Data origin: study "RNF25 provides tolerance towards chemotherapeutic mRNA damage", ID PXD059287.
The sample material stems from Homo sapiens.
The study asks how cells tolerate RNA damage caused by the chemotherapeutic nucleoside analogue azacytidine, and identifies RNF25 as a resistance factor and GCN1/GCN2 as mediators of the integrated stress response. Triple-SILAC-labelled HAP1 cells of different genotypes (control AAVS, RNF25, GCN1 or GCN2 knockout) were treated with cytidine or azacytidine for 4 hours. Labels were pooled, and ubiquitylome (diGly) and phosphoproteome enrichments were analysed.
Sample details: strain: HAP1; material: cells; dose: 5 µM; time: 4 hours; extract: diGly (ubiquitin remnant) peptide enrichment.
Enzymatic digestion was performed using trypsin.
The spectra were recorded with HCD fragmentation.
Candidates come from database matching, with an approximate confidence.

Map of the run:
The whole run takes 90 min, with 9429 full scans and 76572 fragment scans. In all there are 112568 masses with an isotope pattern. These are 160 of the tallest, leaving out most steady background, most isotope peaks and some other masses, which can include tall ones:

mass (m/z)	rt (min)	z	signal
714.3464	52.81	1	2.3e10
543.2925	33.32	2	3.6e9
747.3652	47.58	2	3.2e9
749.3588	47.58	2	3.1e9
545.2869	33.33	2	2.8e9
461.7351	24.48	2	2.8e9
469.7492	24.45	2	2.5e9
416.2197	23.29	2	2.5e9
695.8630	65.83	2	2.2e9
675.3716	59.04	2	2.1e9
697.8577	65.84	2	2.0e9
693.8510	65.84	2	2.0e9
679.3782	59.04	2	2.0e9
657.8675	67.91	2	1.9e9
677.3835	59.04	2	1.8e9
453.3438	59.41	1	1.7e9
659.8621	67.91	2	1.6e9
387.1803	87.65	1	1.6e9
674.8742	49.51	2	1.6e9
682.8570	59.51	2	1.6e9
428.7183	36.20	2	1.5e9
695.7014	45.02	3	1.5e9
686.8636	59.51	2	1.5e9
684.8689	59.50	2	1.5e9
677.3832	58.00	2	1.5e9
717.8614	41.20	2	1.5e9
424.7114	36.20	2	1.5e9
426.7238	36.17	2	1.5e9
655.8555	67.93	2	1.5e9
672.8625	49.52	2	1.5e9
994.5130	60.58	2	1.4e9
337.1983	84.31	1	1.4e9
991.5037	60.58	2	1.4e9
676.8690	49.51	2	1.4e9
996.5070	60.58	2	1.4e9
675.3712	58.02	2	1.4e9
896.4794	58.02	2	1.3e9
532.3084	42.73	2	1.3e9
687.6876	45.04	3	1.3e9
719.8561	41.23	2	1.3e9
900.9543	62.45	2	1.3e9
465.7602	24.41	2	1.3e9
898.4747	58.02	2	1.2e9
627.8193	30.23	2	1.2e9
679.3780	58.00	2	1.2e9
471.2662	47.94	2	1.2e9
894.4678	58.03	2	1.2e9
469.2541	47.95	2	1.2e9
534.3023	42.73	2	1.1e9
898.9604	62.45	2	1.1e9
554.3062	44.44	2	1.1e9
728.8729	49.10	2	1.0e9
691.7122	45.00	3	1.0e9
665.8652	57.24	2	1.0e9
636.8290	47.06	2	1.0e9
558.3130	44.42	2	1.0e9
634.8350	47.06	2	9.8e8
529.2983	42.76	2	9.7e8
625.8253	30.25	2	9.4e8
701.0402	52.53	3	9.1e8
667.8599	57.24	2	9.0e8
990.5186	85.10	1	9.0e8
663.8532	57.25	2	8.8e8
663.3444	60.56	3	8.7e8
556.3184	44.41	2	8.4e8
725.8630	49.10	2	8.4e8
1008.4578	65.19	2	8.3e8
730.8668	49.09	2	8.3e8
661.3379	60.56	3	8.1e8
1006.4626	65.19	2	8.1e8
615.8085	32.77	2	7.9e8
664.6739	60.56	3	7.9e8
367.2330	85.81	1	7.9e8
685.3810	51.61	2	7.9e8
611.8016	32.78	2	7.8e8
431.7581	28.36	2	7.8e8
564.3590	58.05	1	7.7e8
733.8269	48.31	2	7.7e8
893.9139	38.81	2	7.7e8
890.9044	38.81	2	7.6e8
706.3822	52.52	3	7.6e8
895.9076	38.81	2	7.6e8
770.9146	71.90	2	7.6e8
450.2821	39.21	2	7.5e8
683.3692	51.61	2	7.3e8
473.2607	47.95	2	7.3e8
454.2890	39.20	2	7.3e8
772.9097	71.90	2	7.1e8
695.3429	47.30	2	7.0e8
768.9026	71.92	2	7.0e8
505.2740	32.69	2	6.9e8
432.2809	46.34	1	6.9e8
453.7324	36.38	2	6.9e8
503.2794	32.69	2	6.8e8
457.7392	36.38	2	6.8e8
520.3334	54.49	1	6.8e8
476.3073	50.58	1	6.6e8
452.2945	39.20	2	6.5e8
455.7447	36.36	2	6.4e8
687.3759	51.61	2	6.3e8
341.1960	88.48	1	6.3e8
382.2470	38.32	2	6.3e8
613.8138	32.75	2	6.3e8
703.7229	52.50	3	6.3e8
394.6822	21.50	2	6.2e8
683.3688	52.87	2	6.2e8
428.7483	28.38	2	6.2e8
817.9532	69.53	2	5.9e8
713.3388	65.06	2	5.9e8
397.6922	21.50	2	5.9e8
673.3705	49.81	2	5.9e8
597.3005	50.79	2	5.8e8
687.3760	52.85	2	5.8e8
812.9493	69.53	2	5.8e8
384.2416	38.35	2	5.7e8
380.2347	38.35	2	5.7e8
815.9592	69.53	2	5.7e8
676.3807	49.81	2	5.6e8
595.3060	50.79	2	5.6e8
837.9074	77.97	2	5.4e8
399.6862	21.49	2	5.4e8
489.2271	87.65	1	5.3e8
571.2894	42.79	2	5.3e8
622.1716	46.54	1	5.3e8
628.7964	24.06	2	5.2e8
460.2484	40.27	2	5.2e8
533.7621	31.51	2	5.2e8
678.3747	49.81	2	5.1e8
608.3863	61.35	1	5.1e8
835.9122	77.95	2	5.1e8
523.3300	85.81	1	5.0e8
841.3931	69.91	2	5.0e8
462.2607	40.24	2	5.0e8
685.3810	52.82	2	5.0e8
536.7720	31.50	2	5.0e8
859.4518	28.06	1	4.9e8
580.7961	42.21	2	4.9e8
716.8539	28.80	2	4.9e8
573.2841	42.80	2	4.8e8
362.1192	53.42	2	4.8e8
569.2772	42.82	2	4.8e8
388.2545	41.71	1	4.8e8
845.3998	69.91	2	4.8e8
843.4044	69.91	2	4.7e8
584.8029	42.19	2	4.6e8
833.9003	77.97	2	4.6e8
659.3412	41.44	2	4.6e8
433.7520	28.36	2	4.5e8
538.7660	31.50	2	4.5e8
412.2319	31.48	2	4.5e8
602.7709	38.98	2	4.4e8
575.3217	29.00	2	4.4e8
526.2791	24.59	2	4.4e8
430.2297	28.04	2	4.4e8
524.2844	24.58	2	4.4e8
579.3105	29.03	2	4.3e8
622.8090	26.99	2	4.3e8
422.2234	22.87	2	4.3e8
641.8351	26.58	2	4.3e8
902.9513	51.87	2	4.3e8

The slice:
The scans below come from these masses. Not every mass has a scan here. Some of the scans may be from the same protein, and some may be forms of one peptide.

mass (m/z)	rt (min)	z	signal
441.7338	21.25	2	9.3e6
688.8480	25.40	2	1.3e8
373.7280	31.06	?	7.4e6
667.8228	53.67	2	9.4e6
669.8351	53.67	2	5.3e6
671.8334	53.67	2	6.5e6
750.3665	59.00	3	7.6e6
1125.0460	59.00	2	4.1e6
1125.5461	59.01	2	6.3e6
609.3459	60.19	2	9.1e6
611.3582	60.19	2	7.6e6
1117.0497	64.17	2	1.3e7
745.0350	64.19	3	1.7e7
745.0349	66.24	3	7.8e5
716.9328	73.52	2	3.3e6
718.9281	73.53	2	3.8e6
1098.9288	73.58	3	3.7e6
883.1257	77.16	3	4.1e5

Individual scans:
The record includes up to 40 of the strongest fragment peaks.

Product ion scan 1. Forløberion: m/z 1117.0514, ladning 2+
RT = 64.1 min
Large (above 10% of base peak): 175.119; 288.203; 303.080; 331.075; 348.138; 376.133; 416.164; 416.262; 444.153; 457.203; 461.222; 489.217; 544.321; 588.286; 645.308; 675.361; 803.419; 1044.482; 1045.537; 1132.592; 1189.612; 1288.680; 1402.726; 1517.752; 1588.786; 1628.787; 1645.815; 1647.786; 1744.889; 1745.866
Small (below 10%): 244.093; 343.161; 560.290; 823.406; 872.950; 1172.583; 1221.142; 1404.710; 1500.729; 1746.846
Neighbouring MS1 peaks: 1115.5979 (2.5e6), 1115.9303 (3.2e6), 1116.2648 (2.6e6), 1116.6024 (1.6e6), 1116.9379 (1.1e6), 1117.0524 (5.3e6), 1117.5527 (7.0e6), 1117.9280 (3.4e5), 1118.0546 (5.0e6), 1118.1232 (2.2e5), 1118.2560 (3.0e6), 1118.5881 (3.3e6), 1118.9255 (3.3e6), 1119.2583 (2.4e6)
Annotation: 175.119 is y1 | 244.093 is GAD internal | 288.203 is y2 | 343.161 is VGAD internal | 348.138 is a2 | 376.133 is b2 | 416.262 is y3 | 461.222 is a3 | 489.217 is b3 | 544.321 is y4 | 560.290 is a4 | 588.286 is b4 | 645.308 is b5 | 675.361 is y5 | 803.419 is y6 | 823.406 is y14²⁺ | 872.950 is y15²⁺ | 1044.482 is b9 | 1132.592 is y8 | 1172.583 is y9-NH3 | 1189.612 is y9 | 1288.680 is y10 | 1402.726 is y11 | 1500.729 is y12-NH3 | 1517.752 is y12 | 1588.786 is y13 | 1628.787 is y14-NH3 | 1645.815 is y14 | 1744.889 is y15
Peptide candidates:
#1 C[+125.0477]FIVGADNVGSK[+114.0429]QMQQIR (confidence 0.90)

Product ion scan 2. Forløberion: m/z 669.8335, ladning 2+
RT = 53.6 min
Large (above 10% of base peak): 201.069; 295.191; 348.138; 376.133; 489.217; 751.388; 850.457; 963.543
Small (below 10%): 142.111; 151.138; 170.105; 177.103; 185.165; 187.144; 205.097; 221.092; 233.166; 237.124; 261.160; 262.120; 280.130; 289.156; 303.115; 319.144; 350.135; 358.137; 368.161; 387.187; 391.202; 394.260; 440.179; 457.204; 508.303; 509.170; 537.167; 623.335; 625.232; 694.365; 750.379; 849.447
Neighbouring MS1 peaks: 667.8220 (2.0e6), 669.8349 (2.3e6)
Against scan 1, the neutral mass is about 894.44 Da lighter. Shared peaks include that scan's b2 and b3. Moved by the same mass: that scan's y11 to 508.303 (y5 here), y13 to 694.365 (y7 here), y14 to 751.388 (y8 here), y15 to 850.457 (y9 here).
Annotation: 151.138 is y1 | 201.069 is a1 | 233.166 is FI-CO internal | 261.160 is FI internal | 295.191 is y3 | 348.138 is a2 | 358.137 is GADN internal | 376.133 is b2 | 394.260 is y4 | 489.217 is b3 | 508.303 is y5 | 623.335 is y6 | 694.365 is y7 | 751.388 is y8 | 850.457 is y9 | 963.543 is y10
Peptide candidates:
#1 C[+125.0477]FIVGADNVGSK[+4.0251] (confidence 0.90)

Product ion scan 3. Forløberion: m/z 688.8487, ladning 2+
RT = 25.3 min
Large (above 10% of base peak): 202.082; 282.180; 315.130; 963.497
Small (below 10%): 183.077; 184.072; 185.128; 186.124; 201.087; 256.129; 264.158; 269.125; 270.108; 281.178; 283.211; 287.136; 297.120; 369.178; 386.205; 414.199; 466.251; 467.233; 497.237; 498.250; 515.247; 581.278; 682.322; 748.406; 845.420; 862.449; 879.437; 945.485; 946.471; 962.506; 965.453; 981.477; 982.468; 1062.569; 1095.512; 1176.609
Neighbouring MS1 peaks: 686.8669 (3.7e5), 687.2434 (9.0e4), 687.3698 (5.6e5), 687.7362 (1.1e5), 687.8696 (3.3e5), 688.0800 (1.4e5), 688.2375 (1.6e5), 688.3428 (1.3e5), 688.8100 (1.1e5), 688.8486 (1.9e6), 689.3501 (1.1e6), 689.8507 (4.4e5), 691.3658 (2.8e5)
Annotation: nothing assigned
Peptide candidates: no reliable match

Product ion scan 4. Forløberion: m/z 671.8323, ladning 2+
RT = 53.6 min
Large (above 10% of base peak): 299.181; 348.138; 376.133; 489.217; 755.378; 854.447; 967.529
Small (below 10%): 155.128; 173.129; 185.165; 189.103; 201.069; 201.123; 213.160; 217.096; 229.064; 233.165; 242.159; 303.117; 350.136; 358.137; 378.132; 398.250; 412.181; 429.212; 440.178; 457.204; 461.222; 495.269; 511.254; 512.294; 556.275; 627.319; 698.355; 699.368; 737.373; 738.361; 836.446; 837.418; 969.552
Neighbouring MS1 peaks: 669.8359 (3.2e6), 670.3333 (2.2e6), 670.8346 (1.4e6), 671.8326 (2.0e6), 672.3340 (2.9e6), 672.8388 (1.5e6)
Compared with scan 2, this peptide measures about 4.00 Da heavier. Shared peaks include scan 2's b2 and b3. Moved by the same mass: that scan's y3 to 299.181, y4 to 398.250, y5 to 512.294, y6 to 627.319, y7 to 698.355.
Annotation: 155.128 is y1 | 185.165 is IV-CO internal | 201.069 is a1 | 213.160 is IV internal | 242.159 is y2 | 299.181 is y3 | 348.138 is a2 | 358.137 is GADN internal | 376.133 is b2 | 398.250 is y4 | 461.222 is a3 | 489.217 is b3 | 495.269 is y5-NH3 | 512.294 is y5 | 627.319 is y6 | 698.355 is y7 | 737.373 is y8-H2O | 755.378 is y8 | 837.418 is y9-NH3 | 854.447 is y9 | 967.529 is y10
Peptide candidates:
#1 C[+125.0477]FIVGADNVGSK[+8.0142] (confidence 0.90)

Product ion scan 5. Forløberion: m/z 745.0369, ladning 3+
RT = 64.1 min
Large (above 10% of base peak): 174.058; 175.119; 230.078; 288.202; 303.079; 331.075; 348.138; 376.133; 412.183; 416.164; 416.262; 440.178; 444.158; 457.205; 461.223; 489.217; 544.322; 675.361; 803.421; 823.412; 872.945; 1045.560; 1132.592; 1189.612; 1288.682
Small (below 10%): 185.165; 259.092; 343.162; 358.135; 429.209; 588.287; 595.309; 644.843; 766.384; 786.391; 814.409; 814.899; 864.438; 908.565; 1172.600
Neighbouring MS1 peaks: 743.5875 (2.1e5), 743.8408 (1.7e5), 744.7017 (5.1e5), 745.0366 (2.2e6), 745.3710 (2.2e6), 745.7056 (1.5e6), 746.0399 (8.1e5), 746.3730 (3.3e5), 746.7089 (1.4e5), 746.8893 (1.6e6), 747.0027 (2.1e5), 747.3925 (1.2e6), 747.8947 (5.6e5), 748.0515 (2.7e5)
The same neutral mass as scan 1, in a different charge state and at about the same time. Shared peaks include that scan's y4, y5, y6, y8, y9, y10, y14²⁺ and y15²⁺.
Annotation: 175.119 is y1 | 230.078 is DN internal | 288.202 is y2 | 343.162 is VGAD internal | 348.138 is a2 | 358.135 is GADN internal | 376.133 is b2 | 416.262 is y3 | 461.223 is a3 | 489.217 is b3 | 544.322 is y4 | 588.287 is b4 | 595.309 is y9²⁺ | 644.843 is y10²⁺ | 675.361 is y5 | 786.391 is y6-NH3 | 803.421 is y6 | 814.409 is y14-H2O²⁺ | 814.899 is y14-NH3²⁺ | 823.412 is y14²⁺ | 864.438 is y15-NH3²⁺ | 872.945 is y15²⁺ | 1045.560 is y7 | 1132.592 is y8 | 1189.612 is y9 | 1288.682 is y10
Peptide candidates:
#1 C[+125.0477]FIVGADNVGSK[+114.0429]QMQQIR (confidence 0.90)

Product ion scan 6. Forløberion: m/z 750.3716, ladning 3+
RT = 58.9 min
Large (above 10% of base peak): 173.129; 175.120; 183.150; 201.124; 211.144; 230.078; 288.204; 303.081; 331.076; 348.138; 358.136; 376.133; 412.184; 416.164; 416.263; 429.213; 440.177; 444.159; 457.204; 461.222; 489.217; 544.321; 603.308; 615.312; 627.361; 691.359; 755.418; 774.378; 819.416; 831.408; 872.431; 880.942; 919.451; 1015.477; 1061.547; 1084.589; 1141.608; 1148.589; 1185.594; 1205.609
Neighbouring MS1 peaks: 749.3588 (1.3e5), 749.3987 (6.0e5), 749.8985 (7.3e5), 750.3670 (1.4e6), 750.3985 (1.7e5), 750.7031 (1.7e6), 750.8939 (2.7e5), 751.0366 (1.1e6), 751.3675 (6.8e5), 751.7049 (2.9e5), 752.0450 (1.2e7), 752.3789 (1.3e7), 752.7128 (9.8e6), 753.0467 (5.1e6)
Compared with scan 5, the neutral mass is about 16.00 Da heavier. Recurring here: scan 5's b2, b3, y1, y2, y3 and y4. Shifted by that mass: that scan's y5 to 691.359, y6 to 819.416, y7 to 1061.547, y8 to 1148.589, y9 to 1205.609.
Annotation: 175.120 is y1 | 230.078 is DN internal | 288.204 is y2 | 348.138 is a2 | 358.136 is GADN internal | 376.133 is b2 | 416.263 is y3 | 461.222 is a3 | 489.217 is b3 | 544.321 is y4 | 603.308 is y9²⁺ | 627.361 is y5-CH4SO | 691.359 is y5 | 755.418 is y6-CH4SO | 819.416 is y6 | 831.408 is y14²⁺ | 872.431 is y15-NH3²⁺ | 880.942 is y15²⁺ | 1061.547 is y7 | 1084.589 is y8-CH4SO | 1141.608 is y9-CH4SO | 1148.589 is y8 | 1205.609 is y9
Peptide candidates:
#1 C[+125.0477]FIVGADNVGSK[+114.0429]QM[+15.9949]QQIR (confidence 0.90)

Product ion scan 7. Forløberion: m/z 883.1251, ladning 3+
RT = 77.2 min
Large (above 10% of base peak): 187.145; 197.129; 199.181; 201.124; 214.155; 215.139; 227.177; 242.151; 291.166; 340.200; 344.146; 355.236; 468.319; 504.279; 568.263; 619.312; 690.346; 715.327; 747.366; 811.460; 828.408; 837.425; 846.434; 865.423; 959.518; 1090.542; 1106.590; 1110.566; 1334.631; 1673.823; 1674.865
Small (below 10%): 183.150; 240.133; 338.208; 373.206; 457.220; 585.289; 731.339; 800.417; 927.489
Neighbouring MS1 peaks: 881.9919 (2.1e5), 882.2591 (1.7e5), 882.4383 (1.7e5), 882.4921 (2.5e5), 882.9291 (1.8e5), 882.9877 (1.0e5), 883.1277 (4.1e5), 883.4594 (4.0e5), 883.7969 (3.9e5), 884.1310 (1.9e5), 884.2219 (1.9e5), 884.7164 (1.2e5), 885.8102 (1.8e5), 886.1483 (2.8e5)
Annotation: 199.181 is a2 | 214.155 is IQ-CO internal | 227.177 is b2 | 242.151 is IQ internal | 291.166 is y3 | 338.208 is b3-NH3 | 340.200 is PK[+114.0429] internal | 344.146 is LDD internal | 355.236 is b3 | 373.206 is y4-NH3 | 468.319 is b4 | 504.279 is y5 | 619.312 is y6 | 690.346 is y7 | 715.327 is PK[+114.0429]C[+125.0477]F internal | 747.366 is y8 | 811.460 is b7 | 828.408 is PK[+114.0429]C[+125.0477]FI internal | 837.425 is y14²⁺ | 846.434 is y9 | 959.518 is y10 | 1106.590 is y11 | 1334.631 is y12 | 1673.823 is y14
Peptide candidates:
#1 IIQLLDDYPK[+114.0429]C[+125.0477]FIVGADNVGSK (confidence 0.90)

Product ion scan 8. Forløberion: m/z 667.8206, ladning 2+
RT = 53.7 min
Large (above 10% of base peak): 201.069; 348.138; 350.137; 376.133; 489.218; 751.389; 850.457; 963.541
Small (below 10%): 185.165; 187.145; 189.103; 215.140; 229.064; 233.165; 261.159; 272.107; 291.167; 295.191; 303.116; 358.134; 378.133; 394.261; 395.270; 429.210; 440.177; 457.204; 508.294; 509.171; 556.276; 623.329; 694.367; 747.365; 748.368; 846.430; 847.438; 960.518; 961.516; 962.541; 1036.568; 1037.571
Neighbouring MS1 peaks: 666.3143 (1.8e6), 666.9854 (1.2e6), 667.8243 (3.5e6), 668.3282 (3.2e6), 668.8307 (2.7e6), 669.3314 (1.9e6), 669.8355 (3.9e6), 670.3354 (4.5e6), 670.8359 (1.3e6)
Compared with scan 2, this peptide measures about 4.03 Da lighter. The peaks in common include that scan's b2 and b3. Moved by the same mass: scan 2's y3 to 291.167, y8 to 747.365, y9 to 846.430.
Annotation: 201.069 is a1 | 233.165 is FI-CO internal | 261.159 is FI internal | 291.167 is y3 | 348.138 is a2 | 358.134 is GADN internal | 376.133 is b2 | 489.218 is b3 | 747.365 is y8 | 846.430 is y9
Peptide candidates:
#1 C[+125.0477]FIVGADNVGSK (confidence 0.90)

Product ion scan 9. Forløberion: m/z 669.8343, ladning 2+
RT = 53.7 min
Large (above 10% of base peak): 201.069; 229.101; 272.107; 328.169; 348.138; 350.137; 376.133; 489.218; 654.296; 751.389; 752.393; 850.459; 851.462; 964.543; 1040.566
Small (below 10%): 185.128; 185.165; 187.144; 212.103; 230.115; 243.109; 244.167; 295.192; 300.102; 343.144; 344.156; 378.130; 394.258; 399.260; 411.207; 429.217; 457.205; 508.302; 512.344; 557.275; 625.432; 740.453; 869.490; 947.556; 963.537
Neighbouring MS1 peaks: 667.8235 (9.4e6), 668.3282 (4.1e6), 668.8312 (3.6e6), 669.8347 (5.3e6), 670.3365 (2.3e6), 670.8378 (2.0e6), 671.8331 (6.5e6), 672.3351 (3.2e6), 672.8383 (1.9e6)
The same precursor as scan 2 and at about the same time. Recurring here: that scan's b2, b3, y3, y4, y5, y8, y9 and y10.
Annotation: 201.069 is a1 | 295.192 is y3 | 348.138 is a2 | 376.133 is b2 | 394.258 is y4 | 489.218 is b3 | 508.302 is y5 | 751.389 is y8 | 850.459 is y9 | 963.537 is y10
Peptide candidates:
#1 C[+125.0477]FIVGADNVGSK[+4.0251] (confidence 0.70)

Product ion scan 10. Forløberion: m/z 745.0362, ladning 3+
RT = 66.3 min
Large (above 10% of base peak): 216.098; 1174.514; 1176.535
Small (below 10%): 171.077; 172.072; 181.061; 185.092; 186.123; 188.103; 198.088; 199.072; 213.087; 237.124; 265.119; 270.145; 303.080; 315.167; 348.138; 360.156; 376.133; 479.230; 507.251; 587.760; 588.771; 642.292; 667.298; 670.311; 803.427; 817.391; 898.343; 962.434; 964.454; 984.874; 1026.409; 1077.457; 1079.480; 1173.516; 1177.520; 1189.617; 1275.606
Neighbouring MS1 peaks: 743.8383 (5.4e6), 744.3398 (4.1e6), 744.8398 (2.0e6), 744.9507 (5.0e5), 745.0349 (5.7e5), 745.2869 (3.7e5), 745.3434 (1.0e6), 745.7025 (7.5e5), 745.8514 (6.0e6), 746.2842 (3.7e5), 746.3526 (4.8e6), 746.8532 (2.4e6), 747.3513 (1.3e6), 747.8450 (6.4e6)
The same neutral mass as scan 1, in a different charge state, but 2 min later. The peaks in common include scan 1's b2, y6 and y9.
Annotation: 348.138 is a2 | 376.133 is b2 | 803.427 is y6 | 964.454 is b16-H2O²⁺ | 1189.617 is y9
Peptide candidates:
#1 C[+125.0477]FIVGADNVGSK[+114.0429]QMQQIR (confidence 0.60)

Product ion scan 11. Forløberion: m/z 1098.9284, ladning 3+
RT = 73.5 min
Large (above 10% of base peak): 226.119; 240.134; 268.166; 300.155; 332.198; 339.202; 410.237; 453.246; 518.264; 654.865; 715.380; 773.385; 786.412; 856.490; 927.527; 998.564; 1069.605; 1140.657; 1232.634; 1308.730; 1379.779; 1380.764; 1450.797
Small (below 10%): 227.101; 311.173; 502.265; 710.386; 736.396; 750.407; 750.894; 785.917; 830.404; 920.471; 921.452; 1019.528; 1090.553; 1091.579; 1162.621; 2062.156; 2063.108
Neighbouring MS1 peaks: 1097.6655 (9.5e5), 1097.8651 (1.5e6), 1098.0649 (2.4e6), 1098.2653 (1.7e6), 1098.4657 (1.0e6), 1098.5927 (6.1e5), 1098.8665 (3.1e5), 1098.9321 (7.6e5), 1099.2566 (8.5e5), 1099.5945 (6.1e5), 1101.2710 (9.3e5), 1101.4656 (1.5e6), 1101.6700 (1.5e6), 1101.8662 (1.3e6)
Annotation: 240.134 is AAP internal | 268.166 is APV internal | 300.155 is LAD internal | 311.173 is AAAP internal | 332.198 is b3 | 339.202 is AAPV internal | 410.237 is PVAAA internal | 453.246 is PAAAAA internal | 502.265 is PSAFV internal | 518.264 is b5 | 654.865 is y13²⁺ | 710.386 is PAK[GG]VEA internal | 773.385 is b8 | 856.490 is y7 | 927.527 is y8 | 998.564 is y9 | 1019.528 is b10 | 1069.605 is y10 | 1090.553 is b11 | 1140.657 is y11 | 1232.634 is b13 | 1308.730 is y13 | 1379.779 is y14 | 1450.797 is y15 | 2062.156 is y22
Peptide candidates:
#1 AFLADPSAFVAAAPVAAATTAAPAAAAAPAK[GG]VEAK isolated at M+1 (confidence 0.85)

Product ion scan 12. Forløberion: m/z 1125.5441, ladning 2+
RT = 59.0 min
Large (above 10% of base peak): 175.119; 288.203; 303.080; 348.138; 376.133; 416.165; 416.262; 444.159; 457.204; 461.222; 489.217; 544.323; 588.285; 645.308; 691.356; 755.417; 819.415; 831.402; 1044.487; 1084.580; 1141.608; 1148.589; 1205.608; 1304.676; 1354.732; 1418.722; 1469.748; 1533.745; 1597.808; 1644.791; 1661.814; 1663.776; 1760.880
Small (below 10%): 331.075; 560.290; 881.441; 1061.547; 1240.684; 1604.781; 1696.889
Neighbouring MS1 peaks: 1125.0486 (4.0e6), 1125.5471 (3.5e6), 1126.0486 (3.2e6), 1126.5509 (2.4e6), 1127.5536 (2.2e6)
Annotation: 175.119 is y1 | 288.203 is y2 | 348.138 is a2 | 376.133 is b2 | 416.262 is y3 | 461.222 is a3 | 489.217 is b3 | 544.323 is y4 | 560.290 is a4 | 588.285 is b4 | 645.308 is b5 | 691.356 is y5 | 755.417 is y6-CH4SO | 819.415 is y6 | 831.402 is y14²⁺ | 1044.487 is b9 | 1061.547 is y7 | 1084.580 is y8-CH4SO | 1141.608 is y9-CH4SO | 1148.589 is y8 | 1205.608 is y9 | 1240.684 is y10-CH4SO | 1304.676 is y10 | 1418.722 is y11 | 1469.748 is y12-CH4SO | 1533.745 is y12 | 1597.808 is y14-CH4SO | 1604.781 is y13 | 1644.791 is y14-NH3 | 1661.814 is y14 | 1760.880 is y15
Peptide candidates:
#1 C[+125.0477]FIVGADNVGSK[+114.0429]QM[+15.9949]QQIR isolated at M+1 (confidence 0.90)

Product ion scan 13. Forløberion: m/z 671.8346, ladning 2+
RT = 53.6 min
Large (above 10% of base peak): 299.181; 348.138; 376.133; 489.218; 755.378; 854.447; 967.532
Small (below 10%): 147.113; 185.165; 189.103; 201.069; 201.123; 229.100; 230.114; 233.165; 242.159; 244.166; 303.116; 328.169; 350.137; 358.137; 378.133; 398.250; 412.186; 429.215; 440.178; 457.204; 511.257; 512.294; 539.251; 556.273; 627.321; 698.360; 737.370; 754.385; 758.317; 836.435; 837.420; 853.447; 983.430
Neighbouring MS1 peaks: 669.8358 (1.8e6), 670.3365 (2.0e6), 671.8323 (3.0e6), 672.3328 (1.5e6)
Same precursor as scan 4 and at about the same time. Recurring here: that scan's y3, y4, y5, y6, y7, y8, y9 and y10.
Annotation: 201.069 is a1 | 242.159 is y2 | 299.181 is y3 | 348.138 is a2 | 358.137 is GADN internal | 376.133 is b2 | 398.250 is y4 | 489.218 is b3 | 512.294 is y5 | 627.321 is y6 | 698.360 is y7 | 737.370 is y8-H2O | 755.378 is y8 | 836.435 is y9-H2O | 837.420 is y9-NH3 | 854.447 is y9 | 967.532 is y10
Peptide candidates:
#1 C[+125.0477]FIVGADNVGSK[+8.0142] (confidence 0.90)

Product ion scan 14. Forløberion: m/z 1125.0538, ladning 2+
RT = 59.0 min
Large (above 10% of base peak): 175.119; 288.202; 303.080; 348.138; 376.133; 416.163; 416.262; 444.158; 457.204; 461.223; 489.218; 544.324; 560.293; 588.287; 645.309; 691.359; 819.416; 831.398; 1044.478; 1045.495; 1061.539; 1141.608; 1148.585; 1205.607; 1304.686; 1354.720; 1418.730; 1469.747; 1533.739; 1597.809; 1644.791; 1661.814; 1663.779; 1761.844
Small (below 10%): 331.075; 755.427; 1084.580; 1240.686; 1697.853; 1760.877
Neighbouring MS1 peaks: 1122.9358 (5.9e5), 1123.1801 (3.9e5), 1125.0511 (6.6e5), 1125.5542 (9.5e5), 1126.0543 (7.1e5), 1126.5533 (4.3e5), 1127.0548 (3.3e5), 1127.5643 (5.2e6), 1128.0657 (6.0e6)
Same neutral mass as scan 6, in a different charge state and at about the same time. The peaks in common include that scan's y2, y3, y4, y5, y6, y8, y9 and y14²⁺.
Annotation: 175.119 is y1 | 288.202 is y2 | 348.138 is a2 | 376.133 is b2 | 416.262 is y3 | 461.223 is a3 | 489.218 is b3 | 544.324 is y4 | 560.293 is a4 | 588.287 is b4 | 645.309 is b5 | 691.359 is y5 | 819.416 is y6 | 831.398 is y14²⁺ | 1044.478 is b9 | 1141.608 is y9-CH4SO | 1148.585 is y8 | 1205.607 is y9 | 1240.686 is y10-CH4SO | 1304.686 is y10 | 1354.720 is y11-CH4SO | 1418.730 is y11 | 1469.747 is y12-CH4SO | 1533.739 is y12 | 1597.809 is y14-CH4SO | 1644.791 is y14-NH3 | 1661.814 is y14 | 1760.877 is y15
Peptide candidates:
#1 C[+125.0477]FIVGADNVGSK[+114.0429]QM[+15.9949]QQIR (confidence 0.90)

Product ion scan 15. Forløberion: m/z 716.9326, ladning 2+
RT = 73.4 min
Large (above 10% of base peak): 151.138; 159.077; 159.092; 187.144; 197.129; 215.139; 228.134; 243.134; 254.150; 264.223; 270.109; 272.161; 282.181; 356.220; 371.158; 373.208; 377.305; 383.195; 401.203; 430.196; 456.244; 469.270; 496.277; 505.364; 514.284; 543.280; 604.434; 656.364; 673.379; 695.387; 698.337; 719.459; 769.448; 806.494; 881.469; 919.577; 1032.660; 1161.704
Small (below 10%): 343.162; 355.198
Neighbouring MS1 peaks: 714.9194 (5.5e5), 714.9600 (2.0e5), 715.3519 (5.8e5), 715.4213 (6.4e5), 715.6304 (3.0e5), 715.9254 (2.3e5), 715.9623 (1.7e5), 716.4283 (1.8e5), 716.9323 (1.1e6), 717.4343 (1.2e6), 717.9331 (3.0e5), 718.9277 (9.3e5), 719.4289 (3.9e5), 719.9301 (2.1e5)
Annotation: 151.138 is y1 | 159.077 is b2 | 187.144 is TI-CO internal | 197.129 is TI-H2O internal | 215.139 is TI internal | 228.134 is VQ internal | 243.134 is IE internal | 254.150 is b3-H2O | 264.223 is y2 | 272.161 is b3 | 343.162 is DVQ internal | 356.220 is IEI internal | 373.208 is a4 | 377.305 is y3 | 383.195 is b4-H2O | 401.203 is b4 | 430.196 is SDVQ internal | 456.244 is DVQL internal | 496.277 is b5-H2O | 505.364 is y4 | 514.284 is b5 | 604.434 is y5 | 719.459 is y6 | 806.494 is y7 | 919.577 is y8 | 1032.660 is y9 | 1161.704 is y10
Peptide candidates:
#1 GTIEILSDVQLIK[Label:2H(4)] (confidence 0.99)

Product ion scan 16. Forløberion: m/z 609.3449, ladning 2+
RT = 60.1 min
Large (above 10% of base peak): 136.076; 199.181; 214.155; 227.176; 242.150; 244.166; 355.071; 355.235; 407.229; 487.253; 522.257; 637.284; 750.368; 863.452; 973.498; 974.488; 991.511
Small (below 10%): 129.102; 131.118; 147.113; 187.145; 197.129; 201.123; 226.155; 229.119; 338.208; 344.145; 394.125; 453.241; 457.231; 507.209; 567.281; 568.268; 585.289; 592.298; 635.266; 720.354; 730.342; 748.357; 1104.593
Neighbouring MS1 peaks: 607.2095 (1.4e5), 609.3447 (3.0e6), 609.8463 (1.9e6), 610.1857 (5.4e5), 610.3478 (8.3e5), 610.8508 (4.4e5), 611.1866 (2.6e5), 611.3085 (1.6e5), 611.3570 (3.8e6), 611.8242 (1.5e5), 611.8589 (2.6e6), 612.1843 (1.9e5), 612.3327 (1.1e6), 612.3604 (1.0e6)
Annotation: 129.102 is y1-H2O | 136.076 is Imm-Y | 147.113 is y1 | 199.181 is a2 | 201.123 is LD-CO internal | 214.155 is IQ-CO internal | 226.155 is y2-H2O | 227.176 is b2 | 229.119 is LD internal | 242.150 is IQ internal | 244.166 is y2 | 338.208 is b3-NH3 | 344.145 is LDD internal | 355.235 is b3 | 394.125 is DDY internal | 407.229 is y3 | 457.231 is LLDD internal | 487.253 is y8-H2O²⁺ | 507.209 is LDDY internal | 522.257 is y4 | 637.284 is y5 | 750.368 is y6 | 863.452 is y7 | 973.498 is y8-H2O | 974.488 is y8-NH3 | 991.511 is y8 | 1104.593 is y9
Peptide candidates:
#1 IIQLLDDYPK (confidence 0.99)

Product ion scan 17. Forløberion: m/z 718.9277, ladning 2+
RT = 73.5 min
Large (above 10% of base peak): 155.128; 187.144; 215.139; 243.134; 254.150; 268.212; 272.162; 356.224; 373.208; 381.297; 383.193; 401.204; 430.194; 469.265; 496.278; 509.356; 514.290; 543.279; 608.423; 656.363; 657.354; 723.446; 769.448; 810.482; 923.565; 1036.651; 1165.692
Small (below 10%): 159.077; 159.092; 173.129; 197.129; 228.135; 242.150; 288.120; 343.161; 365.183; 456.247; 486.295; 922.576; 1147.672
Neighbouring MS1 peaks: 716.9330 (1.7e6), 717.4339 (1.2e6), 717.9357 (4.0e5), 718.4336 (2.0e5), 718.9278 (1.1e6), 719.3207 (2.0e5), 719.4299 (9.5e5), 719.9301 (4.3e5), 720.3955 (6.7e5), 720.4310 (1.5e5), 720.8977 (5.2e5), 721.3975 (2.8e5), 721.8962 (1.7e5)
Against scan 15, this peptide measures about 3.99 Da heavier. The peaks in common include scan 15's b2, b3, b4 and b5. Shifted by that mass: scan 15's y1 to 155.128, y2 to 268.212, y3 to 381.297, y4 to 509.356, y5 to 608.423.
Annotation: 155.128 is y1 | 159.077 is b2 | 187.144 is TI-CO internal | 197.129 is TI-H2O internal | 215.139 is TI internal | 228.135 is VQ internal | 242.150 is QL internal | 243.134 is IE internal | 254.150 is b3-H2O | 268.212 is y2 | 272.162 is b3 | 343.161 is DVQ internal | 373.208 is a4 | 381.297 is y3 | 383.193 is b4-H2O | 401.204 is b4 | 430.194 is SDVQ internal | 456.247 is DVQL internal | 486.295 is a5 | 496.278 is b5-H2O | 509.356 is y4 | 514.290 is b5 | 608.423 is y5 | 723.446 is y6 | 810.482 is y7 | 923.565 is y8 | 1036.651 is y9 | 1147.672 is y10-H2O | 1165.692 is y10
Peptide candidates:
#1 GTIEILSDVQLIK[Label:13C(6)15N(2)] (confidence 0.99)

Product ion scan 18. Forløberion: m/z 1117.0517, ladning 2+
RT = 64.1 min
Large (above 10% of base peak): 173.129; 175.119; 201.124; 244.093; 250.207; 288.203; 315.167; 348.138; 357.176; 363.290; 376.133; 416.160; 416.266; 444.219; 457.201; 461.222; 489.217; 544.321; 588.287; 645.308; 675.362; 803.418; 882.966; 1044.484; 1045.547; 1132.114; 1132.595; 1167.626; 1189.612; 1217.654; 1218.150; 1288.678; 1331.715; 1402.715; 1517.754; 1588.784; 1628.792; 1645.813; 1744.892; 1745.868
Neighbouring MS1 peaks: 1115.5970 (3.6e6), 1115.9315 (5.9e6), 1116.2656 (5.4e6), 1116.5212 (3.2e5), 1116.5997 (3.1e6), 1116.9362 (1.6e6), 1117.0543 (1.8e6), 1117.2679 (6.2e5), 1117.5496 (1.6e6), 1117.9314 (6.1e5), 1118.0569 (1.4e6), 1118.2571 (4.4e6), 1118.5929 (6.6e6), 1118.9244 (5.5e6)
The same neutral mass as scan 5, at another charge and at about the same time. Recurring here: scan 5's y3, y4, y5, y6, y7, y8, y9 and y10.
Annotation: 175.119 is y1 | 244.093 is GAD internal | 288.203 is y2 | 348.138 is a2 | 376.133 is b2 | 416.266 is y3 | 461.222 is a3 | 489.217 is b3 | 544.321 is y4 | 588.287 is b4 | 645.308 is b5 | 675.362 is y5 | 803.418 is y6 | 1044.484 is b9 | 1045.547 is y7 | 1132.595 is y8 | 1189.612 is y9 | 1288.678 is y10 | 1402.715 is y11 | 1517.754 is y12 | 1588.784 is y13 | 1628.792 is y14-NH3 | 1645.813 is y14 | 1744.892 is y15
Peptide candidates:
#1 C[+125.0477]FIVGADNVGSK[+114.0429]QMQQIR (confidence 0.90)

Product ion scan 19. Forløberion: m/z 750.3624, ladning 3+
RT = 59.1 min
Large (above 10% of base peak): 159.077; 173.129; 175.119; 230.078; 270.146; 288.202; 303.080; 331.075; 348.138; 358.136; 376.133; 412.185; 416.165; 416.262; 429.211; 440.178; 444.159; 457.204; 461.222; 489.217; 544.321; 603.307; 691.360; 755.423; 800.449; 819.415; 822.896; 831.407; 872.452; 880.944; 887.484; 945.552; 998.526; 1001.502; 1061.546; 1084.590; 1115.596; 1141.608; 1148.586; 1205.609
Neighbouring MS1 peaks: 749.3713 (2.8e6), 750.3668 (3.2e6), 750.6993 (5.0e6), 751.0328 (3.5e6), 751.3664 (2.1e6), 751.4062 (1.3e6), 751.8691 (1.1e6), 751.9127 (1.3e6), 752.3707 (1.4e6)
Same precursor as scan 6 and at about the same time. Recurring here: scan 6's y5, y6, y7, y8, y9, y9²⁺, y14²⁺ and y15²⁺.
Annotation: 175.119 is y1 | 230.078 is DN internal | 288.202 is y2 | 348.138 is a2 | 358.136 is GADN internal | 376.133 is b2 | 416.262 is y3 | 461.222 is a3 | 489.217 is b3 | 544.321 is y4 | 603.307 is y9²⁺ | 691.360 is y5 | 755.423 is y6-CH4SO | 819.415 is y6 | 822.896 is y14-NH3²⁺ | 831.407 is y14²⁺ | 880.944 is y15²⁺ | 1061.546 is y7 | 1084.590 is y8-CH4SO | 1141.608 is y9-CH4SO | 1148.586 is y8 | 1205.609 is y9
Peptide candidates:
#1 C[+125.0477]FIVGADNVGSK[+114.0429]QM[+15.9949]QQIR (confidence 0.90)

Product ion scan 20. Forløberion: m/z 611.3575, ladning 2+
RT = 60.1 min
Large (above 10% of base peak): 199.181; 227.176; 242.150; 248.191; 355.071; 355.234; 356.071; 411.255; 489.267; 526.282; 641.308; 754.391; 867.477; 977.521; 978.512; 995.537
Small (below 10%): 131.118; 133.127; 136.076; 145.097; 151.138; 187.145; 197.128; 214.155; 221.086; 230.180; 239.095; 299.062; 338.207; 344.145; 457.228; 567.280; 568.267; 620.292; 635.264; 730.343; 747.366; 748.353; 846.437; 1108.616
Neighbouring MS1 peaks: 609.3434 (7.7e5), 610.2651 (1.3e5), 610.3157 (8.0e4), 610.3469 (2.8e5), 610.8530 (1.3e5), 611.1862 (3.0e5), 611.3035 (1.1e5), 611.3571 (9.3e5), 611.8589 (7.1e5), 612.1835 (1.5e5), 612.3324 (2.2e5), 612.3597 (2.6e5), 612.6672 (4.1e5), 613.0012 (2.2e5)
Relative to scan 16, this peptide measures about 4.03 Da heavier. The peaks in common include that scan's b2 and b3. Moved by the same mass: scan 16's y1 to 151.138, y2 to 248.191, y3 to 411.255, y4 to 526.282, y5 to 641.308.
Annotation: 133.127 is y1-H2O | 136.076 is Imm-Y | 151.138 is y1 | 199.181 is a2 | 214.155 is IQ-CO internal | 227.176 is b2 | 230.180 is y2-H2O | 242.150 is IQ internal | 248.191 is y2 | 338.207 is b3-NH3 | 344.145 is LDD internal | 355.234 is b3 | 411.255 is y3 | 457.228 is LLDD internal | 489.267 is y8-H2O²⁺ | 526.282 is y4 | 641.308 is y5 | 754.391 is y6 | 867.477 is y7 | 977.521 is y8-H2O | 978.512 is y8-NH3 | 995.537 is y8 | 1108.616 is y9
Peptide candidates:
#1 IIQLLDDYPK[Label:2H(4)] (confidence 0.99)

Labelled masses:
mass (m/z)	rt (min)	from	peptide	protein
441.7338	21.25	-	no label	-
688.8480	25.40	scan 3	no label	-
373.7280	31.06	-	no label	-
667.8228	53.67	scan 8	C[+125.0477]FIVGADNVGSK	RPLP0 (or a close relative)
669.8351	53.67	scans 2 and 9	C[+125.0477]FIVGADNVGSK[+4.0251]	RPLP0 (or a close relative)
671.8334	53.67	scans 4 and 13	C[+125.0477]FIVGADNVGSK[+8.0142]	RPLP0 (or a close relative)
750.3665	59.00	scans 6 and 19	C[+125.0477]FIVGADNVGSK[+114.0429]QM[+15.9949]QQIR	RPLP0 (or a close relative)
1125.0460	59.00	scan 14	C[+125.0477]FIVGADNVGSK[+114.0429]QM[+15.9949]QQIR	RPLP0 (or a close relative)
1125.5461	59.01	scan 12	C[+125.0477]FIVGADNVGSK[+114.0429]QM[+15.9949]QQIR isolated at M+1	RPLP0 (or a close relative)
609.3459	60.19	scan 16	IIQLLDDYPK	RPLP0 (or a close relative)
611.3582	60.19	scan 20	IIQLLDDYPK[Label:2H(4)]	RPLP0 (or a close relative)
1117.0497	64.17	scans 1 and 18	C[+125.0477]FIVGADNVGSK[+114.0429]QMQQIR	RPLP0 (or a close relative)
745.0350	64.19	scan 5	C[+125.0477]FIVGADNVGSK[+114.0429]QMQQIR	RPLP0 (or a close relative)
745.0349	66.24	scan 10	C[+125.0477]FIVGADNVGSK[+114.0429]QMQQIR (uncertain)	RPLP0 (or a close relative), if the peptide is right
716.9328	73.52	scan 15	GTIEILSDVQLIK[Label:2H(4)]	RPLP0 (or a close relative)
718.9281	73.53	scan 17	GTIEILSDVQLIK[Label:13C(6)15N(2)]	RPLP0 (or a close relative)
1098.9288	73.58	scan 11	AFLADPSAFVAAAPVAAATTAAPAAAAAPAK[GG]VEAK isolated at M+1	RPLP0
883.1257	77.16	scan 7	IIQLLDDYPK[+114.0429]C[+125.0477]FIVGADNVGSK	RPLP0 (or a close relative)

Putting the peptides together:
- Scans 1, 2, 4, 5, 6, 7, 8, 11, 12, 13, 14, 15, 16, 17, 18, 19 and 20: 6 peptides of Large ribosomal subunit protein uL10 (RPLP0, P05388). These scans cover residues 17-44, 150-162 and 267-301 of its 317 residues. 5 of the peptides could also come from a close relative. Scans 9 and 10 may belong here too.